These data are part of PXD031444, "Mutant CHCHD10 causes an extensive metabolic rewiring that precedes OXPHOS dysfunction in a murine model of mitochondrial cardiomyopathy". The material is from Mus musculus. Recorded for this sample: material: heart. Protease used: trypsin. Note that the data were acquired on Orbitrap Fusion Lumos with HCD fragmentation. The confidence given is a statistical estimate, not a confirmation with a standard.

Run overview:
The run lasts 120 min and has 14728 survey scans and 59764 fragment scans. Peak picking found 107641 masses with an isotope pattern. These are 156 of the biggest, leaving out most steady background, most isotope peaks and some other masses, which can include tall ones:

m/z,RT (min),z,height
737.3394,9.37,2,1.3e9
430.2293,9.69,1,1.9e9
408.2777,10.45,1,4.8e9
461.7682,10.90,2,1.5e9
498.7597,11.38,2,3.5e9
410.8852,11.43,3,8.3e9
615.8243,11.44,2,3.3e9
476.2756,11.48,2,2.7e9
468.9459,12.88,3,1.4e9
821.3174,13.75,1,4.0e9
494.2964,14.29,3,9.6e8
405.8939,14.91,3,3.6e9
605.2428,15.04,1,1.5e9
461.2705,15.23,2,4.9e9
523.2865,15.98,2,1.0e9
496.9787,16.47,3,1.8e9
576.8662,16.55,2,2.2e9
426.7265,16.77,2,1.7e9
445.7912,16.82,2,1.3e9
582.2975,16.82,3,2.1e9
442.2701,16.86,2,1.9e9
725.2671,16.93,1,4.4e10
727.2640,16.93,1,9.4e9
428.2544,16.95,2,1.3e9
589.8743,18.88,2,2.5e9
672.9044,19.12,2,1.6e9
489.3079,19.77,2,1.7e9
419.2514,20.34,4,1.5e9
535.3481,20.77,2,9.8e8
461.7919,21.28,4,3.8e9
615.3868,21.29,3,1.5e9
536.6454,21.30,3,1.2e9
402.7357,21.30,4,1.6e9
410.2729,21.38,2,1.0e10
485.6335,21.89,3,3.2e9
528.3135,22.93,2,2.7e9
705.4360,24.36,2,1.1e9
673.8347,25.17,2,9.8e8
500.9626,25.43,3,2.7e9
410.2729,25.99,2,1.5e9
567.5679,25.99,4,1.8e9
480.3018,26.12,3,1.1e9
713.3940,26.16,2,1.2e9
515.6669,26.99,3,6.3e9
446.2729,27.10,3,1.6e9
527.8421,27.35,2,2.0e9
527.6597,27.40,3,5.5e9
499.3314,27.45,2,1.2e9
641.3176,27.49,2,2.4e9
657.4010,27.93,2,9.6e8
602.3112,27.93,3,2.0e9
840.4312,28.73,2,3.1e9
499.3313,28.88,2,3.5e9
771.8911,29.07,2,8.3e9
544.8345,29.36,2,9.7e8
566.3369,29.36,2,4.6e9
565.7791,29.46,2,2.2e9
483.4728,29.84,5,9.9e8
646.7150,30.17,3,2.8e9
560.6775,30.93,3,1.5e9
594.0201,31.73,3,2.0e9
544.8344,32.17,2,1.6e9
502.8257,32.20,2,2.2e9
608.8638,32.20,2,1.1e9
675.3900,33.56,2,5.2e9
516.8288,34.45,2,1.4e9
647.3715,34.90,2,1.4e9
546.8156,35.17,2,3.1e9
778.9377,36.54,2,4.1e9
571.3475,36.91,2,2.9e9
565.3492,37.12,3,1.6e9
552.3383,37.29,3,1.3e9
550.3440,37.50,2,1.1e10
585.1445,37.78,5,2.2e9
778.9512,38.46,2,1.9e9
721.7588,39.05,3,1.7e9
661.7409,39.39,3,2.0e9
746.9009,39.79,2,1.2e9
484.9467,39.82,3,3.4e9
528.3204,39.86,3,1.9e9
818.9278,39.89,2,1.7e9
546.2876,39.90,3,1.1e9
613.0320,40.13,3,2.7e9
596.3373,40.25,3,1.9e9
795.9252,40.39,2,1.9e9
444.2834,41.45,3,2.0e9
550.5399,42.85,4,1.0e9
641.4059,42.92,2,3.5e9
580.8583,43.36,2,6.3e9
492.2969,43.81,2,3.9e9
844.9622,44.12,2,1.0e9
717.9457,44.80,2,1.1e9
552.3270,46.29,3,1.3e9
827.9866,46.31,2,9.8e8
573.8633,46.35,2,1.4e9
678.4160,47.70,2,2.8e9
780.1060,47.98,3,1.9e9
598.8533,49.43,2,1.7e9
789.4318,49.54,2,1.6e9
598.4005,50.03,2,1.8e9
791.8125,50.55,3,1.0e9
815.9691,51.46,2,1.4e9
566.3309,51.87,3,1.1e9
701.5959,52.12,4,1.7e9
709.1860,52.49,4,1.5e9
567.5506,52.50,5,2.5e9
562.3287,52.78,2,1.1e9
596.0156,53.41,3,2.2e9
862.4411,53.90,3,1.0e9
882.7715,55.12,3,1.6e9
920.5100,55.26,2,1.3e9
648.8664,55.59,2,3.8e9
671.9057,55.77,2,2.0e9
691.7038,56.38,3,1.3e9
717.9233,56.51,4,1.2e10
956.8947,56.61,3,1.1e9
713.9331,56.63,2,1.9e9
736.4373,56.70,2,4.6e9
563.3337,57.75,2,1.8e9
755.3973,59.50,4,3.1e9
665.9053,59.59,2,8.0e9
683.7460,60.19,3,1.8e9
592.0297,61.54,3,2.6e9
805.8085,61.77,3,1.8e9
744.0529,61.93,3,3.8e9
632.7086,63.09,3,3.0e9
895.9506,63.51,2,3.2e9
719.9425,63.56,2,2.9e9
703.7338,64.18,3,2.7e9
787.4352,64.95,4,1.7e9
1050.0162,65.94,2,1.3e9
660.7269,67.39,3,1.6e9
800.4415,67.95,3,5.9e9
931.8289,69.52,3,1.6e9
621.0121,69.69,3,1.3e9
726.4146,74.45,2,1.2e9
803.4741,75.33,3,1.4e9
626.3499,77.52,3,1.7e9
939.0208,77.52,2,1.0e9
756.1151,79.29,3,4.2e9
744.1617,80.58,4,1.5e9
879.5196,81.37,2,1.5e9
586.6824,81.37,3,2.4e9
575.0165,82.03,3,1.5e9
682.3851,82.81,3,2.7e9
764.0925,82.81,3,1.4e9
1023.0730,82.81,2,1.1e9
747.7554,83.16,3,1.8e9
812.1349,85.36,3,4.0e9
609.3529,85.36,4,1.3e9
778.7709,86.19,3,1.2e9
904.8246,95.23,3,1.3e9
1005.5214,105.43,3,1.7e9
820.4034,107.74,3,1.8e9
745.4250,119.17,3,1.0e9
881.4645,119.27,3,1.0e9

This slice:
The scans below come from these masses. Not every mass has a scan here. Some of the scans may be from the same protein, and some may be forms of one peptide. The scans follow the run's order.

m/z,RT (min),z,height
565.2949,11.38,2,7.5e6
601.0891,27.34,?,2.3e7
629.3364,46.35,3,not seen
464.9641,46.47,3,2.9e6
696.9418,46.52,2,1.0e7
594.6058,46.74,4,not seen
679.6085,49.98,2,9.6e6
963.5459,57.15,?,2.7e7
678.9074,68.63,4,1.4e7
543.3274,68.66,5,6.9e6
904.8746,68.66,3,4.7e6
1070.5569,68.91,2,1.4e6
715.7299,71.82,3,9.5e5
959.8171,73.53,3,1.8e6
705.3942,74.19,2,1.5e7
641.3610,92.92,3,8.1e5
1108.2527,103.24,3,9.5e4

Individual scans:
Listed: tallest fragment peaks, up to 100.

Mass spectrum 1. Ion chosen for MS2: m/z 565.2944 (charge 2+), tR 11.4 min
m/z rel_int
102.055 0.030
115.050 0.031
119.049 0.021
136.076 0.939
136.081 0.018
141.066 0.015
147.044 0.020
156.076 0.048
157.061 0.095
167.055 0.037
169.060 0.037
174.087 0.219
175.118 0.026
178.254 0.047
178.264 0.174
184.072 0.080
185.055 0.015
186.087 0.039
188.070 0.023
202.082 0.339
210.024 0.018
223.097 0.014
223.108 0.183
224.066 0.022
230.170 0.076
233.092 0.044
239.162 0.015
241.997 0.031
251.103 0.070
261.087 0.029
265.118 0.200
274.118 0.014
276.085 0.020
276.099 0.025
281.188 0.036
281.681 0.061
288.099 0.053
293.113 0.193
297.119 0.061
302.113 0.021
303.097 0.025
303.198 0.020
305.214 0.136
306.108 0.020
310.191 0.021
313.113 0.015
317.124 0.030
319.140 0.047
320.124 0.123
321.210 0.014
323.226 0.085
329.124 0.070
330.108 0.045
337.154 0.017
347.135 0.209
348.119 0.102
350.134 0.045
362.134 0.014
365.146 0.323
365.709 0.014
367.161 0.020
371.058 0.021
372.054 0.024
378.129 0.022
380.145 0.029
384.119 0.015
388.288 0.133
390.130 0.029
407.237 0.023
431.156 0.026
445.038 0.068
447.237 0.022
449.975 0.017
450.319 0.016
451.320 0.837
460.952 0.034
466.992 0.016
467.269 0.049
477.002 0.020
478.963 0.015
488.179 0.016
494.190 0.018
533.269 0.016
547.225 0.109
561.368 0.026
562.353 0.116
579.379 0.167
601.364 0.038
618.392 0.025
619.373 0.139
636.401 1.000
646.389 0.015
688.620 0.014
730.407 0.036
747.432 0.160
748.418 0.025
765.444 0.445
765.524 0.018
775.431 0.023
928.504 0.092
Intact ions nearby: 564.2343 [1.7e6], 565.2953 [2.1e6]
Assignments:
451.320	y1
579.379	y2
636.401	y3
765.444	y4
928.504	y5
202.082	b2
365.146	b3
494.190	b4
561.368	y2-18
562.353	y2-17
618.392	y3-18
619.373	y3-17
747.432	y4-18
748.418	y4-17
184.072	b2-18
185.055	b2-17
347.135	b3-18
348.119	b3-17
174.087	a2
337.154	a3
186.087	internal GQ
223.108	internal SY-28
233.092	internal SY-18
251.103	internal SY
265.118	internal YE-28
293.113	internal YE
350.134	internal YEG
362.134	internal SYE-18
380.145	internal SYE
102.055	immonium E
136.076	immonium Y
305.214	intact tag
Candidates:
- NSYEGQK(tmtpro) [98%]

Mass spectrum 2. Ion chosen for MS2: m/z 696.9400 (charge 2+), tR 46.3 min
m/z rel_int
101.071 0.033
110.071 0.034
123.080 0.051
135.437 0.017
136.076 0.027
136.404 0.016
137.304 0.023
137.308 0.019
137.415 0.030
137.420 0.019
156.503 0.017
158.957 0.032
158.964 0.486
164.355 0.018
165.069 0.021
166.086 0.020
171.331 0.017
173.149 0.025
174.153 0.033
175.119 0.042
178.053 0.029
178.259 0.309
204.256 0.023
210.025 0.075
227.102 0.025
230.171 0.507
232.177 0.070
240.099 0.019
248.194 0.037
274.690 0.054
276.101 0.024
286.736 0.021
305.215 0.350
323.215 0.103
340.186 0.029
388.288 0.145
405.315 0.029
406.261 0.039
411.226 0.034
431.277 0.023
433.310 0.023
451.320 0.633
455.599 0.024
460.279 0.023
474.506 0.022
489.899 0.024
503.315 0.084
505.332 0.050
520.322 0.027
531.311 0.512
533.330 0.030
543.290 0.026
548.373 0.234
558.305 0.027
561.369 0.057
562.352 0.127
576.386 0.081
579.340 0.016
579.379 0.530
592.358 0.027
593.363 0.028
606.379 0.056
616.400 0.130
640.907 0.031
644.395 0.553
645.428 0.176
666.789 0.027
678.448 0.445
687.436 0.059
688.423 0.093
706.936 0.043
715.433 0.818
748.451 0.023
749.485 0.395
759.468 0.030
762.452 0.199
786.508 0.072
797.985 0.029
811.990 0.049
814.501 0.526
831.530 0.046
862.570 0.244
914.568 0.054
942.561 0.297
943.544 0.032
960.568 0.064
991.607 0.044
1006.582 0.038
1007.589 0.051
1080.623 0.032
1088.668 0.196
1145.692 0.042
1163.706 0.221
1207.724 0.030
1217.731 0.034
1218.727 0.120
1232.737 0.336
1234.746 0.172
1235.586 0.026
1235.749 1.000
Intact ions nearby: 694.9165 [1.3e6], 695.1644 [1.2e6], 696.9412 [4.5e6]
Assignments:
451.320	y1
579.379	y2
678.448	y3
749.485	y4
862.570	y5
991.607	y6
531.311	b2
644.395	b3
715.433	b4
814.501	b5
942.561	b6
433.310	y1-18
561.369	y2-18
562.352	y2-17
503.315	a2
616.400	a3
687.436	a4
786.508	a5
914.568	a6
688.423	p-17(2+)
101.071	immonium Q
305.215	intact tag
Candidates:
- (tmtpro)-PELAVQK(tmtpro) [99%]

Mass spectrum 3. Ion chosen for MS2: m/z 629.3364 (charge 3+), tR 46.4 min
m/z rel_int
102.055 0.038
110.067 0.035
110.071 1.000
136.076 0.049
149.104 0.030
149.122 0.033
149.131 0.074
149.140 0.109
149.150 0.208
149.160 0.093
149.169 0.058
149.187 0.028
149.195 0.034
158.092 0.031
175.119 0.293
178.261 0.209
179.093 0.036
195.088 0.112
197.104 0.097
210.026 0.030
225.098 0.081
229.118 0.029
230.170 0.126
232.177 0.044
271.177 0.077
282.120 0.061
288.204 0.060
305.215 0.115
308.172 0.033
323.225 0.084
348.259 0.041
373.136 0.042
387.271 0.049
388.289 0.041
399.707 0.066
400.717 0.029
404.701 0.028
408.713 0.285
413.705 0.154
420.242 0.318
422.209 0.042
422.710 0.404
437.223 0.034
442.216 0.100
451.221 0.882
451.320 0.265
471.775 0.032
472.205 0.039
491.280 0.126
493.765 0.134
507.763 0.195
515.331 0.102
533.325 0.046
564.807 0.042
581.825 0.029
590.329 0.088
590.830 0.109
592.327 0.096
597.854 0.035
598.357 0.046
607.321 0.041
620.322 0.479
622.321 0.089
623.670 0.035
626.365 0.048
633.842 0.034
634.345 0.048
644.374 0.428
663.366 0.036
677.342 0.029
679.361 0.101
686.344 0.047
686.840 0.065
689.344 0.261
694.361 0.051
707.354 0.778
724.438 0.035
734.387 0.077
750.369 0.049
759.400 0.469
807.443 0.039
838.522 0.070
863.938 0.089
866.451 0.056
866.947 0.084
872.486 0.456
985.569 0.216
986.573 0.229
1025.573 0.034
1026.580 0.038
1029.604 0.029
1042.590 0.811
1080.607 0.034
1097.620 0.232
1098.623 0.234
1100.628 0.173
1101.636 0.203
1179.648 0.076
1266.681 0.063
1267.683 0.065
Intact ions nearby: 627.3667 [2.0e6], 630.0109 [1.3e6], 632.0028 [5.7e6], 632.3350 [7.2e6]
Assignments:
175.119	y1
288.204	y2
387.271	y3
515.331	y4
644.374	y5
759.400	y6
872.486	y7
985.569	y8
1042.590	y9
1179.648	y10
590.329	y10(2+)
1266.681	y11
633.842	y11(2+)
420.242	b1
491.280	b2
620.322	b3
707.354	b4
422.710	b5(2+)
451.221	b6(2+)
507.763	b7(2+)
686.344	b10(2+)
750.369	b11(2+)
158.092	y1-17
271.177	y2-17
626.365	y5-18
1025.573	y9-17
689.344	b4-18
413.705	b5-18(2+)
442.216	b6-18(2+)
592.327	a3
679.361	a4
195.088	internal HG
197.104	internal SH-28
225.098	internal SH
229.118	internal ID
282.120	internal SHG
308.172	internal HGL
373.136	internal DEQ
472.205	internal DEQV
102.055	immonium E
110.071	immonium H
305.215	intact tag
590.830	y10(2+) iso1
634.345	y11(2+) iso1
686.840	b10(2+) iso1
986.573	y8 iso1
1026.580	y9-17 iso1
1267.683	y11 iso1
Candidates:
- (tmtpro)-DAESHGLIDEQVLR [99%]

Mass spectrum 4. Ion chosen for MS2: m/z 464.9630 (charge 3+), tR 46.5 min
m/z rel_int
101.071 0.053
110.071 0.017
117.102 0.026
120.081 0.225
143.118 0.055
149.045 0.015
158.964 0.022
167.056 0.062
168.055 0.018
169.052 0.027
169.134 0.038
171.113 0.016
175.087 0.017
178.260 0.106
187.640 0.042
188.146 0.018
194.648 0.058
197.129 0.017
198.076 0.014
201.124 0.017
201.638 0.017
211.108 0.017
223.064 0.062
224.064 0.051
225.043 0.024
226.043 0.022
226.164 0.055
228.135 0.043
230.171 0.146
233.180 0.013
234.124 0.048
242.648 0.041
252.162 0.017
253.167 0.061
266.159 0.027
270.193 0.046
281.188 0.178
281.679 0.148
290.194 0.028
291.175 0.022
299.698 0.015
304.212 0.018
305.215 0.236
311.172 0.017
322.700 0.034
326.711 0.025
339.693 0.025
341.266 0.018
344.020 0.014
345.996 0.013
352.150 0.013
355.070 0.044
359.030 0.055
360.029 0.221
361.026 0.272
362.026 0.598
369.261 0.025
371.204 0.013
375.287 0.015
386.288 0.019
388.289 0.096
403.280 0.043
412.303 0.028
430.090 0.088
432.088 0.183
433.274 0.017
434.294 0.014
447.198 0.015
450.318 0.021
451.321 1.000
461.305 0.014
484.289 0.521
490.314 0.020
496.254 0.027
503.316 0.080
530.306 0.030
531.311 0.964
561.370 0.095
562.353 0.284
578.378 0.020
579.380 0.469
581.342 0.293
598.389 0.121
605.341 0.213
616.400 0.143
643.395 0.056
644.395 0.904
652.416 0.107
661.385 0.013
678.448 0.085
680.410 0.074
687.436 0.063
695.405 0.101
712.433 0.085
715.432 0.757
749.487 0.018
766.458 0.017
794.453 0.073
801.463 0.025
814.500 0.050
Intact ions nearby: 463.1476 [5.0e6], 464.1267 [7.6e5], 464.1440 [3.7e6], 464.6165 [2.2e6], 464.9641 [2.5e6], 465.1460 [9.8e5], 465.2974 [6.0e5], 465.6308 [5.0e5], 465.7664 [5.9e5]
The same neutral mass as scan 2, in a different charge state and at about the same time. Recurring here: that scan's b2, b3, b4, b5, y1, y2, y3 and y4.
Assignments:
451.321	y1
226.164	y1(2+)
579.380	y2
290.194	y2(2+)
678.448	y3
749.487	y4
531.311	b2
644.395	b3
715.432	b4
814.500	b5
434.294	y1-17
561.370	y2-18
562.353	y2-17
281.679	y2-17(2+)
503.316	a2
616.400	a3
687.436	a4
143.118	internal AV-28
171.113	internal AV
228.135	internal VQ
101.071	immonium Q
305.215	intact tag
Candidates:
- (tmtpro)-PELAVQK(tmtpro) [99%]

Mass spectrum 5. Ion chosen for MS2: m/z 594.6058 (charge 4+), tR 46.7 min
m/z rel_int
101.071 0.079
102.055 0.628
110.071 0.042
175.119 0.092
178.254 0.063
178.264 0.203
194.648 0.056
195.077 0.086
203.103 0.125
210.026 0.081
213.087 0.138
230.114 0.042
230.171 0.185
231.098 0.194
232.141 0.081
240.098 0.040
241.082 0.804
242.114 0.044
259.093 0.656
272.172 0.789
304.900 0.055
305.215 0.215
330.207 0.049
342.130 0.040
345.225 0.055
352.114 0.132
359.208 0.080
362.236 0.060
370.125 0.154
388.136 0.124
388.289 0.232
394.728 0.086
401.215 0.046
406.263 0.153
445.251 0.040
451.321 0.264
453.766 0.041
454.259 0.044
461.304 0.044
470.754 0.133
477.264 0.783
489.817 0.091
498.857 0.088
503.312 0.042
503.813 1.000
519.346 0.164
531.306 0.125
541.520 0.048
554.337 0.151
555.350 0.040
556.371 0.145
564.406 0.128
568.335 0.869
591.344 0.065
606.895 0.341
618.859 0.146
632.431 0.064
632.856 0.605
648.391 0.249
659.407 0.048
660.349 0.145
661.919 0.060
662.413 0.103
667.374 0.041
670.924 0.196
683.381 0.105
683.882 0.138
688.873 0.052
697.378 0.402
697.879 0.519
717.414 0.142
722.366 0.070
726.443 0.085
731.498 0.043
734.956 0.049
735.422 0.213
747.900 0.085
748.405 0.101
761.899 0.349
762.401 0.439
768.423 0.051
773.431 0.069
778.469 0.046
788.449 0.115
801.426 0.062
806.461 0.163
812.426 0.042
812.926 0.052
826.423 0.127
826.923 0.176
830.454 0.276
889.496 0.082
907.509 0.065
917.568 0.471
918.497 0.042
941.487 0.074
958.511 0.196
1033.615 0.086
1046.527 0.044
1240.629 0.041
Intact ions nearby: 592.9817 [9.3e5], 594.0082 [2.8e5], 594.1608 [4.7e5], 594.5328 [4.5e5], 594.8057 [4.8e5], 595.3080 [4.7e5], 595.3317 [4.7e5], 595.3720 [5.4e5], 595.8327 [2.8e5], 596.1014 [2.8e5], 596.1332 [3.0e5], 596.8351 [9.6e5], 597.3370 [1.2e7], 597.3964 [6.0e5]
Assignments:
451.321	y1
564.406	y2
498.857	y3(2+)
556.371	y4(2+)
606.895	y5(2+)
670.924	y6(2+)
734.956	y7(2+)
406.263	b1
519.346	b2
648.391	b3
735.422	b4
806.461	b5
907.509	b6
661.919	y6-18(2+)
662.413	y6-17(2+)
726.443	y7-17(2+)
717.414	b4-18
788.449	b5-18
889.496	b6-18
778.469	a5
101.071	immonium Q
102.055	immonium E
305.215	intact tag
Candidates:
- (tmtpro)-TIESATQQTDK(tmtpro)LK(tmtpro) [99%]

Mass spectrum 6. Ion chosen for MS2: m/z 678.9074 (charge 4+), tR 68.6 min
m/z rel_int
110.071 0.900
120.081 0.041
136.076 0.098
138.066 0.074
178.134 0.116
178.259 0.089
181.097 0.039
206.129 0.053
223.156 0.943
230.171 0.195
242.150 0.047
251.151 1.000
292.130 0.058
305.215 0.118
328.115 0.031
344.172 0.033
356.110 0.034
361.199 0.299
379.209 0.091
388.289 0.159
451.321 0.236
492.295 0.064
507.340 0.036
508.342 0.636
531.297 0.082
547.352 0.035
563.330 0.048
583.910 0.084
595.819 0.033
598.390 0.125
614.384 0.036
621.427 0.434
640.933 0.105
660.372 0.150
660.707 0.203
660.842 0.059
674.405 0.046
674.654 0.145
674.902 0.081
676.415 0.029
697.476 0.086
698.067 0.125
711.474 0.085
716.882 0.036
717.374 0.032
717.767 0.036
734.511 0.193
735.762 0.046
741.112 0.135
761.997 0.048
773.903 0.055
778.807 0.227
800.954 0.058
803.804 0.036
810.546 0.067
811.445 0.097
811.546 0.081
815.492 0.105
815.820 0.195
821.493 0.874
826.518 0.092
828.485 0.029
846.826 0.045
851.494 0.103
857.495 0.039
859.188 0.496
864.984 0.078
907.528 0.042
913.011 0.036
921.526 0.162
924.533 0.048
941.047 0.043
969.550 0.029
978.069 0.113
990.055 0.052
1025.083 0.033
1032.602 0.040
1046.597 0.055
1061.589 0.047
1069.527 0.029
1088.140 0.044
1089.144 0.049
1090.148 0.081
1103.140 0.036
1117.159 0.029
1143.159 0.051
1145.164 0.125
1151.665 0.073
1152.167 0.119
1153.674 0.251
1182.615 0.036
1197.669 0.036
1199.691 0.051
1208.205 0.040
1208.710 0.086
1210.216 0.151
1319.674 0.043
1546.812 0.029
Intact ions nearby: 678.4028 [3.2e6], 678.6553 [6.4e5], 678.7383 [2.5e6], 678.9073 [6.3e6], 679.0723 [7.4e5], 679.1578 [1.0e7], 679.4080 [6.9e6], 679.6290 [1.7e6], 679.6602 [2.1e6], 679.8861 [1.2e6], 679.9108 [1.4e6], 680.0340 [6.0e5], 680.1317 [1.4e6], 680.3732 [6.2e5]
Assignments:
451.321	y1
508.342	y2
621.427	y3
734.511	y4
583.910	y5(2+)
640.933	y6(2+)
697.476	y7(2+)
761.997	y8(2+)
826.518	y9(2+)
941.047	y11(2+)
741.112	y14(3+)
778.807	y15(3+)
821.493	y16(3+)
859.188	y17(3+)
251.151	b2
379.209	b3
492.295	b4
563.330	b5
676.415	b6
1061.589	b9
531.297	b9(2+)
595.819	b10(2+)
1319.674	b11
716.882	b12(2+)
1546.812	b13
773.903	b13(2+)
990.055	b14(2+)
660.372	b14(3+)
1046.597	b15(2+)
698.067	b15(3+)
1103.140	b16(2+)
735.762	b16(3+)
361.199	b3-18
815.492	b7-17
223.156	a2
674.405	p-18(4+)
674.654	p-17(4+)
242.150	internal LQ
547.352	internal NK(tmtpro)
110.071	immonium H
305.215	intact tag
660.707	b14(3+) iso1
674.902	p-17(4+) iso1
Candidates:
- HLQLAIRNDEELNK(tmtpro)LLGK(tmtpro) [99%]

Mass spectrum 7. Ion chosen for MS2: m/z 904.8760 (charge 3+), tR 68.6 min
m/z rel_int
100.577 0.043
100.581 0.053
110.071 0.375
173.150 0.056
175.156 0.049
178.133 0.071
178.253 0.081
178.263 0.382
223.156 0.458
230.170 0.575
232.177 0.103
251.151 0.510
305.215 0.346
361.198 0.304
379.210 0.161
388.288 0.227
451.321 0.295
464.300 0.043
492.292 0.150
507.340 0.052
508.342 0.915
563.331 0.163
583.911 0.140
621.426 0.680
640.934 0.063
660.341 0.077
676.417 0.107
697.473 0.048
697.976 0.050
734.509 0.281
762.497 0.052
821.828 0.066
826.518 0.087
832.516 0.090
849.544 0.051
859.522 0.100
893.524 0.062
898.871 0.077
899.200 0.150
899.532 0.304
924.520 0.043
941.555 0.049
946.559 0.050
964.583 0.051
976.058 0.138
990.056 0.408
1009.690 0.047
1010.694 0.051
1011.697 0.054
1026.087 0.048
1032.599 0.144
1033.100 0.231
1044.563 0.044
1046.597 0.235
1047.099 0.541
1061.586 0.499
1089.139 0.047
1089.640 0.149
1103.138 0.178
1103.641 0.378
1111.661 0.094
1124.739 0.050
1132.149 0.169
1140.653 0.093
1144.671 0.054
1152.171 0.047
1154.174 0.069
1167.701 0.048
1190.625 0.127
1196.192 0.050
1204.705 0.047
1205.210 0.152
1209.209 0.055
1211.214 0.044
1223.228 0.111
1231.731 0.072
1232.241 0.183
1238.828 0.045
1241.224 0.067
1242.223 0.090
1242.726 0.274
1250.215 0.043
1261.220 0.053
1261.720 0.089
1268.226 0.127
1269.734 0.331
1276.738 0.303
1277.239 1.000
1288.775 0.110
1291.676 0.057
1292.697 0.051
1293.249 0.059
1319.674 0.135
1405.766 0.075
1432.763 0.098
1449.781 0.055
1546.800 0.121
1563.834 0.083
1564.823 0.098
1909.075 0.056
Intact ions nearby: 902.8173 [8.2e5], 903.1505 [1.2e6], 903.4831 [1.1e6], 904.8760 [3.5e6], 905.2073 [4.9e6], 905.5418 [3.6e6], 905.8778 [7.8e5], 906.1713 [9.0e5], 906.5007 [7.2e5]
The same neutral mass as scan 6, at another charge and at about the same time. Recurring here: scan 6's y1, y2, y3, y4, y5(2+), y6(2+), y7(2+) and y9(2+).
Assignments:
451.321	y1
508.342	y2
621.426	y3
734.509	y4
583.911	y5(2+)
640.934	y6(2+)
697.473	y7(2+)
826.518	y9(2+)
1167.701	y15(2+)
1231.731	y16(2+)
251.151	b2
379.210	b3
492.292	b4
563.331	b5
676.417	b6
832.516	b7
946.559	b8
1061.586	b9
1190.625	b10
1319.674	b11
660.341	b11(2+)
1432.763	b12
1546.800	b13
990.056	b14(2+)
1046.597	b15(2+)
1103.138	b16(2+)
1223.228	y16-17(2+)
361.198	b3-18
1044.563	b9-17
223.156	a2
464.300	a4
1291.676	a11
898.871	p-18(3+)
899.200	p-17(3+)
110.071	immonium H
305.215	intact tag
697.976	y7(2+) iso1
899.532	p-17(3+) iso1
1047.099	b15(2+) iso1
1103.641	b16(2+) iso1
1232.241	y16(2+) iso1
Candidates:
- HLQLAIRNDEELNK(tmtpro)LLGK(tmtpro) [99%]

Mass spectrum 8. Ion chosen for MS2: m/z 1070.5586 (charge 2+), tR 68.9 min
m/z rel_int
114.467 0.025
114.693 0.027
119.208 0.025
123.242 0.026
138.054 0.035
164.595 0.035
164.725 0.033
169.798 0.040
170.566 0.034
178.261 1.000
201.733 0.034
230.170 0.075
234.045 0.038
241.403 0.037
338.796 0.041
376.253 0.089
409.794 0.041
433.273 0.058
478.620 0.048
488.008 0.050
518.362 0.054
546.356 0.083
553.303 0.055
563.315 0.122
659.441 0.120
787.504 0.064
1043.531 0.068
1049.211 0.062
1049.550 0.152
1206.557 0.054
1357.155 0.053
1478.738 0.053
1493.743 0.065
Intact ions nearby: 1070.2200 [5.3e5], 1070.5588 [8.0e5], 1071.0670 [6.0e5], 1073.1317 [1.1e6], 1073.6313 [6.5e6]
Assignments:
563.315	y5
1206.557	y11
376.253	b1
433.273	b2
546.356	b3
659.441	b4
787.504	b5
518.362	a3
Candidates:
- (tmtpro)-AGILQFTPENSDSTLSR [90%]

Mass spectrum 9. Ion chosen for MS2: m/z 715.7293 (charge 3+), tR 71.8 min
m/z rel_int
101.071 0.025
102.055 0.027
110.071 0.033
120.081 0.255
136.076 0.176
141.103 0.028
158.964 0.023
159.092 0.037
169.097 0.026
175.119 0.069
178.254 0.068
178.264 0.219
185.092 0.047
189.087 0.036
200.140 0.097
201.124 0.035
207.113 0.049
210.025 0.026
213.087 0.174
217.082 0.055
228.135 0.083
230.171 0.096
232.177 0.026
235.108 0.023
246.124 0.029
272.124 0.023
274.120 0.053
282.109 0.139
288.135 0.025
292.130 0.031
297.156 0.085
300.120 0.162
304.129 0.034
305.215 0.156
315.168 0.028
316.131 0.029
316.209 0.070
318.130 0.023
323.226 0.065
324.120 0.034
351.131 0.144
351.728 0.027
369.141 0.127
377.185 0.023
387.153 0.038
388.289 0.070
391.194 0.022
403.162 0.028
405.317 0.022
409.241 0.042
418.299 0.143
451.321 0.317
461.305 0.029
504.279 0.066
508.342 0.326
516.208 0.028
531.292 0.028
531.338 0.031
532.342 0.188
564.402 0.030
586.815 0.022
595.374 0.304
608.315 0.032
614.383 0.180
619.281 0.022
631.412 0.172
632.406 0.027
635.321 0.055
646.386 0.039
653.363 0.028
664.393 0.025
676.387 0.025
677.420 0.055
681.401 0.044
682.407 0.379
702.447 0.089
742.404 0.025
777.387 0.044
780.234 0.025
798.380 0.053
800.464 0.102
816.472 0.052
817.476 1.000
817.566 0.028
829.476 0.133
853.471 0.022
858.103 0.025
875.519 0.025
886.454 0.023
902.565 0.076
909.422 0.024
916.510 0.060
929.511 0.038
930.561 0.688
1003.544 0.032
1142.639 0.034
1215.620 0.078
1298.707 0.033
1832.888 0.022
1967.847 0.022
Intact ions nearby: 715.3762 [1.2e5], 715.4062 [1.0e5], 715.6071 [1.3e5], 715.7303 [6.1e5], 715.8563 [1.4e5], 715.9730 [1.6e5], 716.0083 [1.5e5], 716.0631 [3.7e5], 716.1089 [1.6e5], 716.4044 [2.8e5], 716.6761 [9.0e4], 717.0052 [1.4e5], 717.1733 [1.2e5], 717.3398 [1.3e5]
Assignments:
451.321	y1
508.342	y2
595.374	y3
682.407	y4
829.476	y5
916.510	y6
1003.544	y7
1215.620	y9
608.315	y9(2+)
418.299	b1
532.342	b2
631.412	b3
702.447	b4
817.476	b5
930.561	b6
1142.639	b8
664.393	y4-18
614.383	b3-17
902.565	a6
185.092	internal PD-28
207.113	internal SF-28
213.087	internal PD
235.108	internal SF
282.109	internal PDS-18
300.120	internal PDS
387.153	internal PDSS
120.081	immonium F
305.215	intact tag
Candidates:
- (tmtpro)-INVADLPDSSFSSGK(tmtpro) [99%]
Another precursor seems to contribute: (tmtpro)-SEAPPHIFSISDNAYQYMLTDR [z=4] - y1 175.119, y3 391.194, y4 504.279, y5 635.321, y6 798.380

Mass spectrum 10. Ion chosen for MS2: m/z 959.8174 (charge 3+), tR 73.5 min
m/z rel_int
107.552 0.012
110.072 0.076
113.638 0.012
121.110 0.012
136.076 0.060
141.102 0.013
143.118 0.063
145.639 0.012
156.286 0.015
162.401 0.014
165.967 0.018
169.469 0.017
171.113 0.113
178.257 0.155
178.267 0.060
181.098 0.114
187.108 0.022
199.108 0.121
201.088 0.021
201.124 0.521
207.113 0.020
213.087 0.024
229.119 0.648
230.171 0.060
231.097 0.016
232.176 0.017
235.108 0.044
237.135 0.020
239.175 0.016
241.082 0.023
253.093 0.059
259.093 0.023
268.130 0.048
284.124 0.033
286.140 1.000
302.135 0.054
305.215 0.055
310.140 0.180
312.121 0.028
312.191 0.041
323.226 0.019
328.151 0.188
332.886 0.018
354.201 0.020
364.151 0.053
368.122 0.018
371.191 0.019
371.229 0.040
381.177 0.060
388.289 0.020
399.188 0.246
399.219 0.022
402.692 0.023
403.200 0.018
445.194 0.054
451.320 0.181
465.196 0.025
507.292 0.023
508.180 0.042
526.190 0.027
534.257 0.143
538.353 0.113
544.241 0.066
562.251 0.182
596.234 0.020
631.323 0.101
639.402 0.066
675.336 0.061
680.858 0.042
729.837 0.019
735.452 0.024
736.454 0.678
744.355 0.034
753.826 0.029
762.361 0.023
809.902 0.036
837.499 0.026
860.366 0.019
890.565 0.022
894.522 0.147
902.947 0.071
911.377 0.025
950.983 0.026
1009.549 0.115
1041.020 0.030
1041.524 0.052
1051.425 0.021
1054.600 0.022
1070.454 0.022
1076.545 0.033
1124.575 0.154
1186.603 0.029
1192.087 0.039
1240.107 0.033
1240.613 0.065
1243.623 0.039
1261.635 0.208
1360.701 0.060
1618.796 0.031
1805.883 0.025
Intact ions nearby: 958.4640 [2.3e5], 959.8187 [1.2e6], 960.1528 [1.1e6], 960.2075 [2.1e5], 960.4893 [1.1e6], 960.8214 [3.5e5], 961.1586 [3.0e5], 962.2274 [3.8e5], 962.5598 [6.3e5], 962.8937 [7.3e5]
Assignments:
451.320	y1
538.353	y2
639.402	y3
736.454	y4
837.499	y5
894.522	y6
1009.549	y7
1124.575	y8
1261.635	y9
631.323	y9(2+)
1360.701	y10
680.858	y10(2+)
1618.796	y12
809.902	y12(2+)
902.947	y14(2+)
1041.020	y16(2+)
1076.545	y17(2+)
1240.107	y20(2+)
229.119	b2
286.140	b3
399.219	b4
1243.623	y9-18
950.983	y15-17(2+)
268.130	b3-18
201.124	a2
371.229	a4
143.118	internal LG-28
171.113	internal LG
181.098	internal PT-18
187.108	internal SV
199.108	internal PT
201.088	internal EA
207.113	internal AY-28
213.087	internal TE-18
231.097	internal TE
235.108	internal AY
237.135	internal VH
241.082	internal EE-18
253.093	internal HD
259.093	internal EE
284.124	internal TEA-18
302.135	internal TEA
310.140	internal PTE-18
312.191	internal LPT
328.151	internal PTE
364.151	internal EAY
368.122	internal HDD
399.188	internal PTEA
445.194	internal SVEE
465.196	internal TEAY
562.251	internal PTEAY
675.336	internal PTEAYI
110.072	immonium H
136.076	immonium Y
305.215	intact tag
1041.524	y16(2+) iso1
1240.613	y20(2+) iso1
Candidates:
- DLGLPTEAYISVEEVHDDGTPTSK(tmtpro) [99%]

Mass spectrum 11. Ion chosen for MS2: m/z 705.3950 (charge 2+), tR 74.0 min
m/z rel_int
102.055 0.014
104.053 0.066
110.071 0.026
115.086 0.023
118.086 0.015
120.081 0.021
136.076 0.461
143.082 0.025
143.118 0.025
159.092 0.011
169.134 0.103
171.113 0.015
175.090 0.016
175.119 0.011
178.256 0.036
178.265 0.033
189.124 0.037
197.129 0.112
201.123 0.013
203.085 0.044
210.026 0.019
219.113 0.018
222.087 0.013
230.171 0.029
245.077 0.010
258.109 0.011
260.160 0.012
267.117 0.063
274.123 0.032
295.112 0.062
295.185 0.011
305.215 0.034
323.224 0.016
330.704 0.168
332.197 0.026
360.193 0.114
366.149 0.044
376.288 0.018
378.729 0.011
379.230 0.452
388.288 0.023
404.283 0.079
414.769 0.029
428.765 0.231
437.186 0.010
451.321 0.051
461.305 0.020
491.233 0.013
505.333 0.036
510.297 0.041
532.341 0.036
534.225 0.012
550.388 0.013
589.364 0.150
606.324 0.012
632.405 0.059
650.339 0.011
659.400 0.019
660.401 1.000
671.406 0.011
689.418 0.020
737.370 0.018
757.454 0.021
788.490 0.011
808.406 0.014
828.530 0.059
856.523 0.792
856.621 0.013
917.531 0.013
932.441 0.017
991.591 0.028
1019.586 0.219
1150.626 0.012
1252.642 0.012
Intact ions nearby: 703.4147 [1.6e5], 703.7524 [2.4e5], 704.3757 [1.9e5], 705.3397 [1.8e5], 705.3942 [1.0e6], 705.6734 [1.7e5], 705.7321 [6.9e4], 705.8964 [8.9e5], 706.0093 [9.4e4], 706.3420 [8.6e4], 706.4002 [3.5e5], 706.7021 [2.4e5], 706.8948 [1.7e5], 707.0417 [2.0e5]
Assignments:
118.086	y1
189.124	y2
260.160	y3
404.283	b1
461.305	b2
532.341	b3
589.364	b4
660.401	b5
757.454	b6
856.523	b7
1019.586	b8
1150.626	b9
171.113	y2-18
376.288	a1
632.405	a5
828.530	a7
991.591	a8
115.086	internal AA-28
143.082	internal AA
169.134	internal PV-28
175.090	internal MA-28
197.129	internal PV
203.085	internal MA
267.117	internal YM-28
274.123	internal MAA
295.112	internal YM
360.193	internal PVY
366.149	internal YMA
437.186	internal YMAA
491.233	internal PVYM
104.053	immonium M
136.076	immonium Y
305.215	intact tag
Candidates:
- (tmtpro)-VGAGAPVYMAAV [99%]

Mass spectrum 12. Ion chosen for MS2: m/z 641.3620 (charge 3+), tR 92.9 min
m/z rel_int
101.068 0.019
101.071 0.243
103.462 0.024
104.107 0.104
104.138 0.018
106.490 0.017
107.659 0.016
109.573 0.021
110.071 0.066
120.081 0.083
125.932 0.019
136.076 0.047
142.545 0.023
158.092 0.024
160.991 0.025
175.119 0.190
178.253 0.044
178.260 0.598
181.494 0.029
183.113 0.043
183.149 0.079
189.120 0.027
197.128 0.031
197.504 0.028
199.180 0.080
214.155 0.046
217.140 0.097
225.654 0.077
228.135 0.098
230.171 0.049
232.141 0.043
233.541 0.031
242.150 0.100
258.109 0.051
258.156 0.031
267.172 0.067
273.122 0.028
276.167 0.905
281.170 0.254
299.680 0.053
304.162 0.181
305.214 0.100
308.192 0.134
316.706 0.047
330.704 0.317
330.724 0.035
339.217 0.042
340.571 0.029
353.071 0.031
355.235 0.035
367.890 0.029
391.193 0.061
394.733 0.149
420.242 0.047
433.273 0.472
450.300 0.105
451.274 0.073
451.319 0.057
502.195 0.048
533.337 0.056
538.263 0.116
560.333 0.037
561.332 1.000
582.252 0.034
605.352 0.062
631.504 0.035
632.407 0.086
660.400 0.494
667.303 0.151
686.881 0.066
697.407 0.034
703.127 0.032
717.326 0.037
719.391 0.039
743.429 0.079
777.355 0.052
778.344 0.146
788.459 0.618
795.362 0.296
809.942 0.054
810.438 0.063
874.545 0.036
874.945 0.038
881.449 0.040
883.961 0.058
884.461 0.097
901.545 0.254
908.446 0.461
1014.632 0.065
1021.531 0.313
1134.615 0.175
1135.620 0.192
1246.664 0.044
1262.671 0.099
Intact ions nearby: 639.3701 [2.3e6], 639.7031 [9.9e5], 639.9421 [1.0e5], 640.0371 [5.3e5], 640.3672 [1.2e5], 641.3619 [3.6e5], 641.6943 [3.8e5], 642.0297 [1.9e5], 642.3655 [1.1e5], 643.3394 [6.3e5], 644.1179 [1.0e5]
Assignments:
175.119	y1
276.167	y2
391.193	y3
538.263	y4
667.303	y5
795.362	y6
908.446	y7
1021.531	y8
1134.615	y9
1262.671	y10
433.273	b1
561.332	b2
660.400	b3
788.459	b4
901.545	b5
1014.632	b6
158.092	y1-17
258.156	y2-18
777.355	y6-18
778.344	y6-17
533.337	a2
632.407	a3
214.155	internal QI-28
228.135	internal QV
242.150	internal QI
258.109	internal QE
355.235	internal QIL
101.071	immonium Q
120.081	immonium F
305.214	intact tag
1135.620	y9 iso1
Candidates:
- (tmtpro)-QQVQILLQEFDTR [99%]

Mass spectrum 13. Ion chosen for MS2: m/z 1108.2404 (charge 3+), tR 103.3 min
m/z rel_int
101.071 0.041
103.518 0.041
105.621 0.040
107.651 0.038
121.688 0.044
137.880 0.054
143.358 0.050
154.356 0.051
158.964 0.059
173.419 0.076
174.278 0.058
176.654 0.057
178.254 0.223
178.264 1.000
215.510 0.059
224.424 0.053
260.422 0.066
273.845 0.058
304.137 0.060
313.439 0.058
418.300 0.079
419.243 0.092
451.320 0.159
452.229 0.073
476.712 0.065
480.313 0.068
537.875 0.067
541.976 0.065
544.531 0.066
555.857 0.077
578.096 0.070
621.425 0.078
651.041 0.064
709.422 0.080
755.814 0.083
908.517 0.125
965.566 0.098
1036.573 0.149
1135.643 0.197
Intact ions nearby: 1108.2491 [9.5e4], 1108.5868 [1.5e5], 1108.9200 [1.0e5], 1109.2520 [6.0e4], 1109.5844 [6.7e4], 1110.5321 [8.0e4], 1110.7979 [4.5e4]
Assignments:
451.320	y1
621.425	y3
965.566	y6
418.300	b1
709.422	b3
908.517	b5
1036.573	b6
1135.643	b7
101.071	immonium Q
Candidates:
- (tmtpro)-LYQQAQVPSVDFQC(cam)FLETNEGLK(tmtpro) [90%]

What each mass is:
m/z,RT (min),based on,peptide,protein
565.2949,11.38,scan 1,NSYEGQK(tmtpro),Tmlhe
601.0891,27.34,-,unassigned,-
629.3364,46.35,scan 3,(tmtpro)-DAESHGLIDEQVLR,Dst
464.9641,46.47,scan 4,(tmtpro)-PELAVQK(tmtpro),Psmd7
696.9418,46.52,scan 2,(tmtpro)-PELAVQK(tmtpro),Psmd7
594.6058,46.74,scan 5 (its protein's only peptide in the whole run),(tmtpro)-TIESATQQTDK(tmtpro)LK(tmtpro),Srp72 (rests on one peptide)
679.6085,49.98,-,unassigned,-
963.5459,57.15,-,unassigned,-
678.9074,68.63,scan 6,HLQLAIRNDEELNK(tmtpro)LLGK(tmtpro),Hist2h2aa1 (or a close relative)
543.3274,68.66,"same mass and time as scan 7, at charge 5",HLQLAIRNDEELNK(tmtpro)LLGK(tmtpro),Hist2h2aa1 (or a close relative)
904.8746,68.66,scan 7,HLQLAIRNDEELNK(tmtpro)LLGK(tmtpro),Hist2h2aa1 (or a close relative)
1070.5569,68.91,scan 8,(tmtpro)-AGILQFTPENSDSTLSR,Dst
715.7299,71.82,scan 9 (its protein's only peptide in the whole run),(tmtpro)-INVADLPDSSFSSGK(tmtpro),Fv1 (rests on one peptide)
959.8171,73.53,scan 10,DLGLPTEAYISVEEVHDDGTPTSK(tmtpro),Psmd7
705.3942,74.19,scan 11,(tmtpro)-VGAGAPVYMAAV,Hist2h2aa1 (or a close relative)
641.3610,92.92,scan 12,(tmtpro)-QQVQILLQEFDTR,Dst
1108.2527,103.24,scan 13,(tmtpro)-LYQQAQVPSVDFQC(cam)FLETNEGLK(tmtpro),Tmlhe

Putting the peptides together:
- Scans 1 and 13: 2 peptides of Trimethyllysine dioxygenase, mitochondrial (Tmlhe, Q91ZE0). These scans cover residues 136-142 and 156-178 of its 421 residues.
- Scans 2, 4 and 10: 2 peptides of 26S proteasome non-ATPase regulatory subunit 7 (Psmd7, P26516). These scans cover residues 2-8 and 130-153 of its 321 residues.
- Scans 3, 8 and 12: 3 peptides of Dystonin (Dst, Q91ZU6). These scans cover residues 1607-1620, 2989-3005 and 4597-4609 of its 7393 residues.
- Scans 6, 7 and 11: 2 peptides of Histone H2A type 2-A (Hist2h2aa1, Q6GSS7). These scans cover residues 44-55 and 83-100 of its 130 residues. Each could also come from a close relative.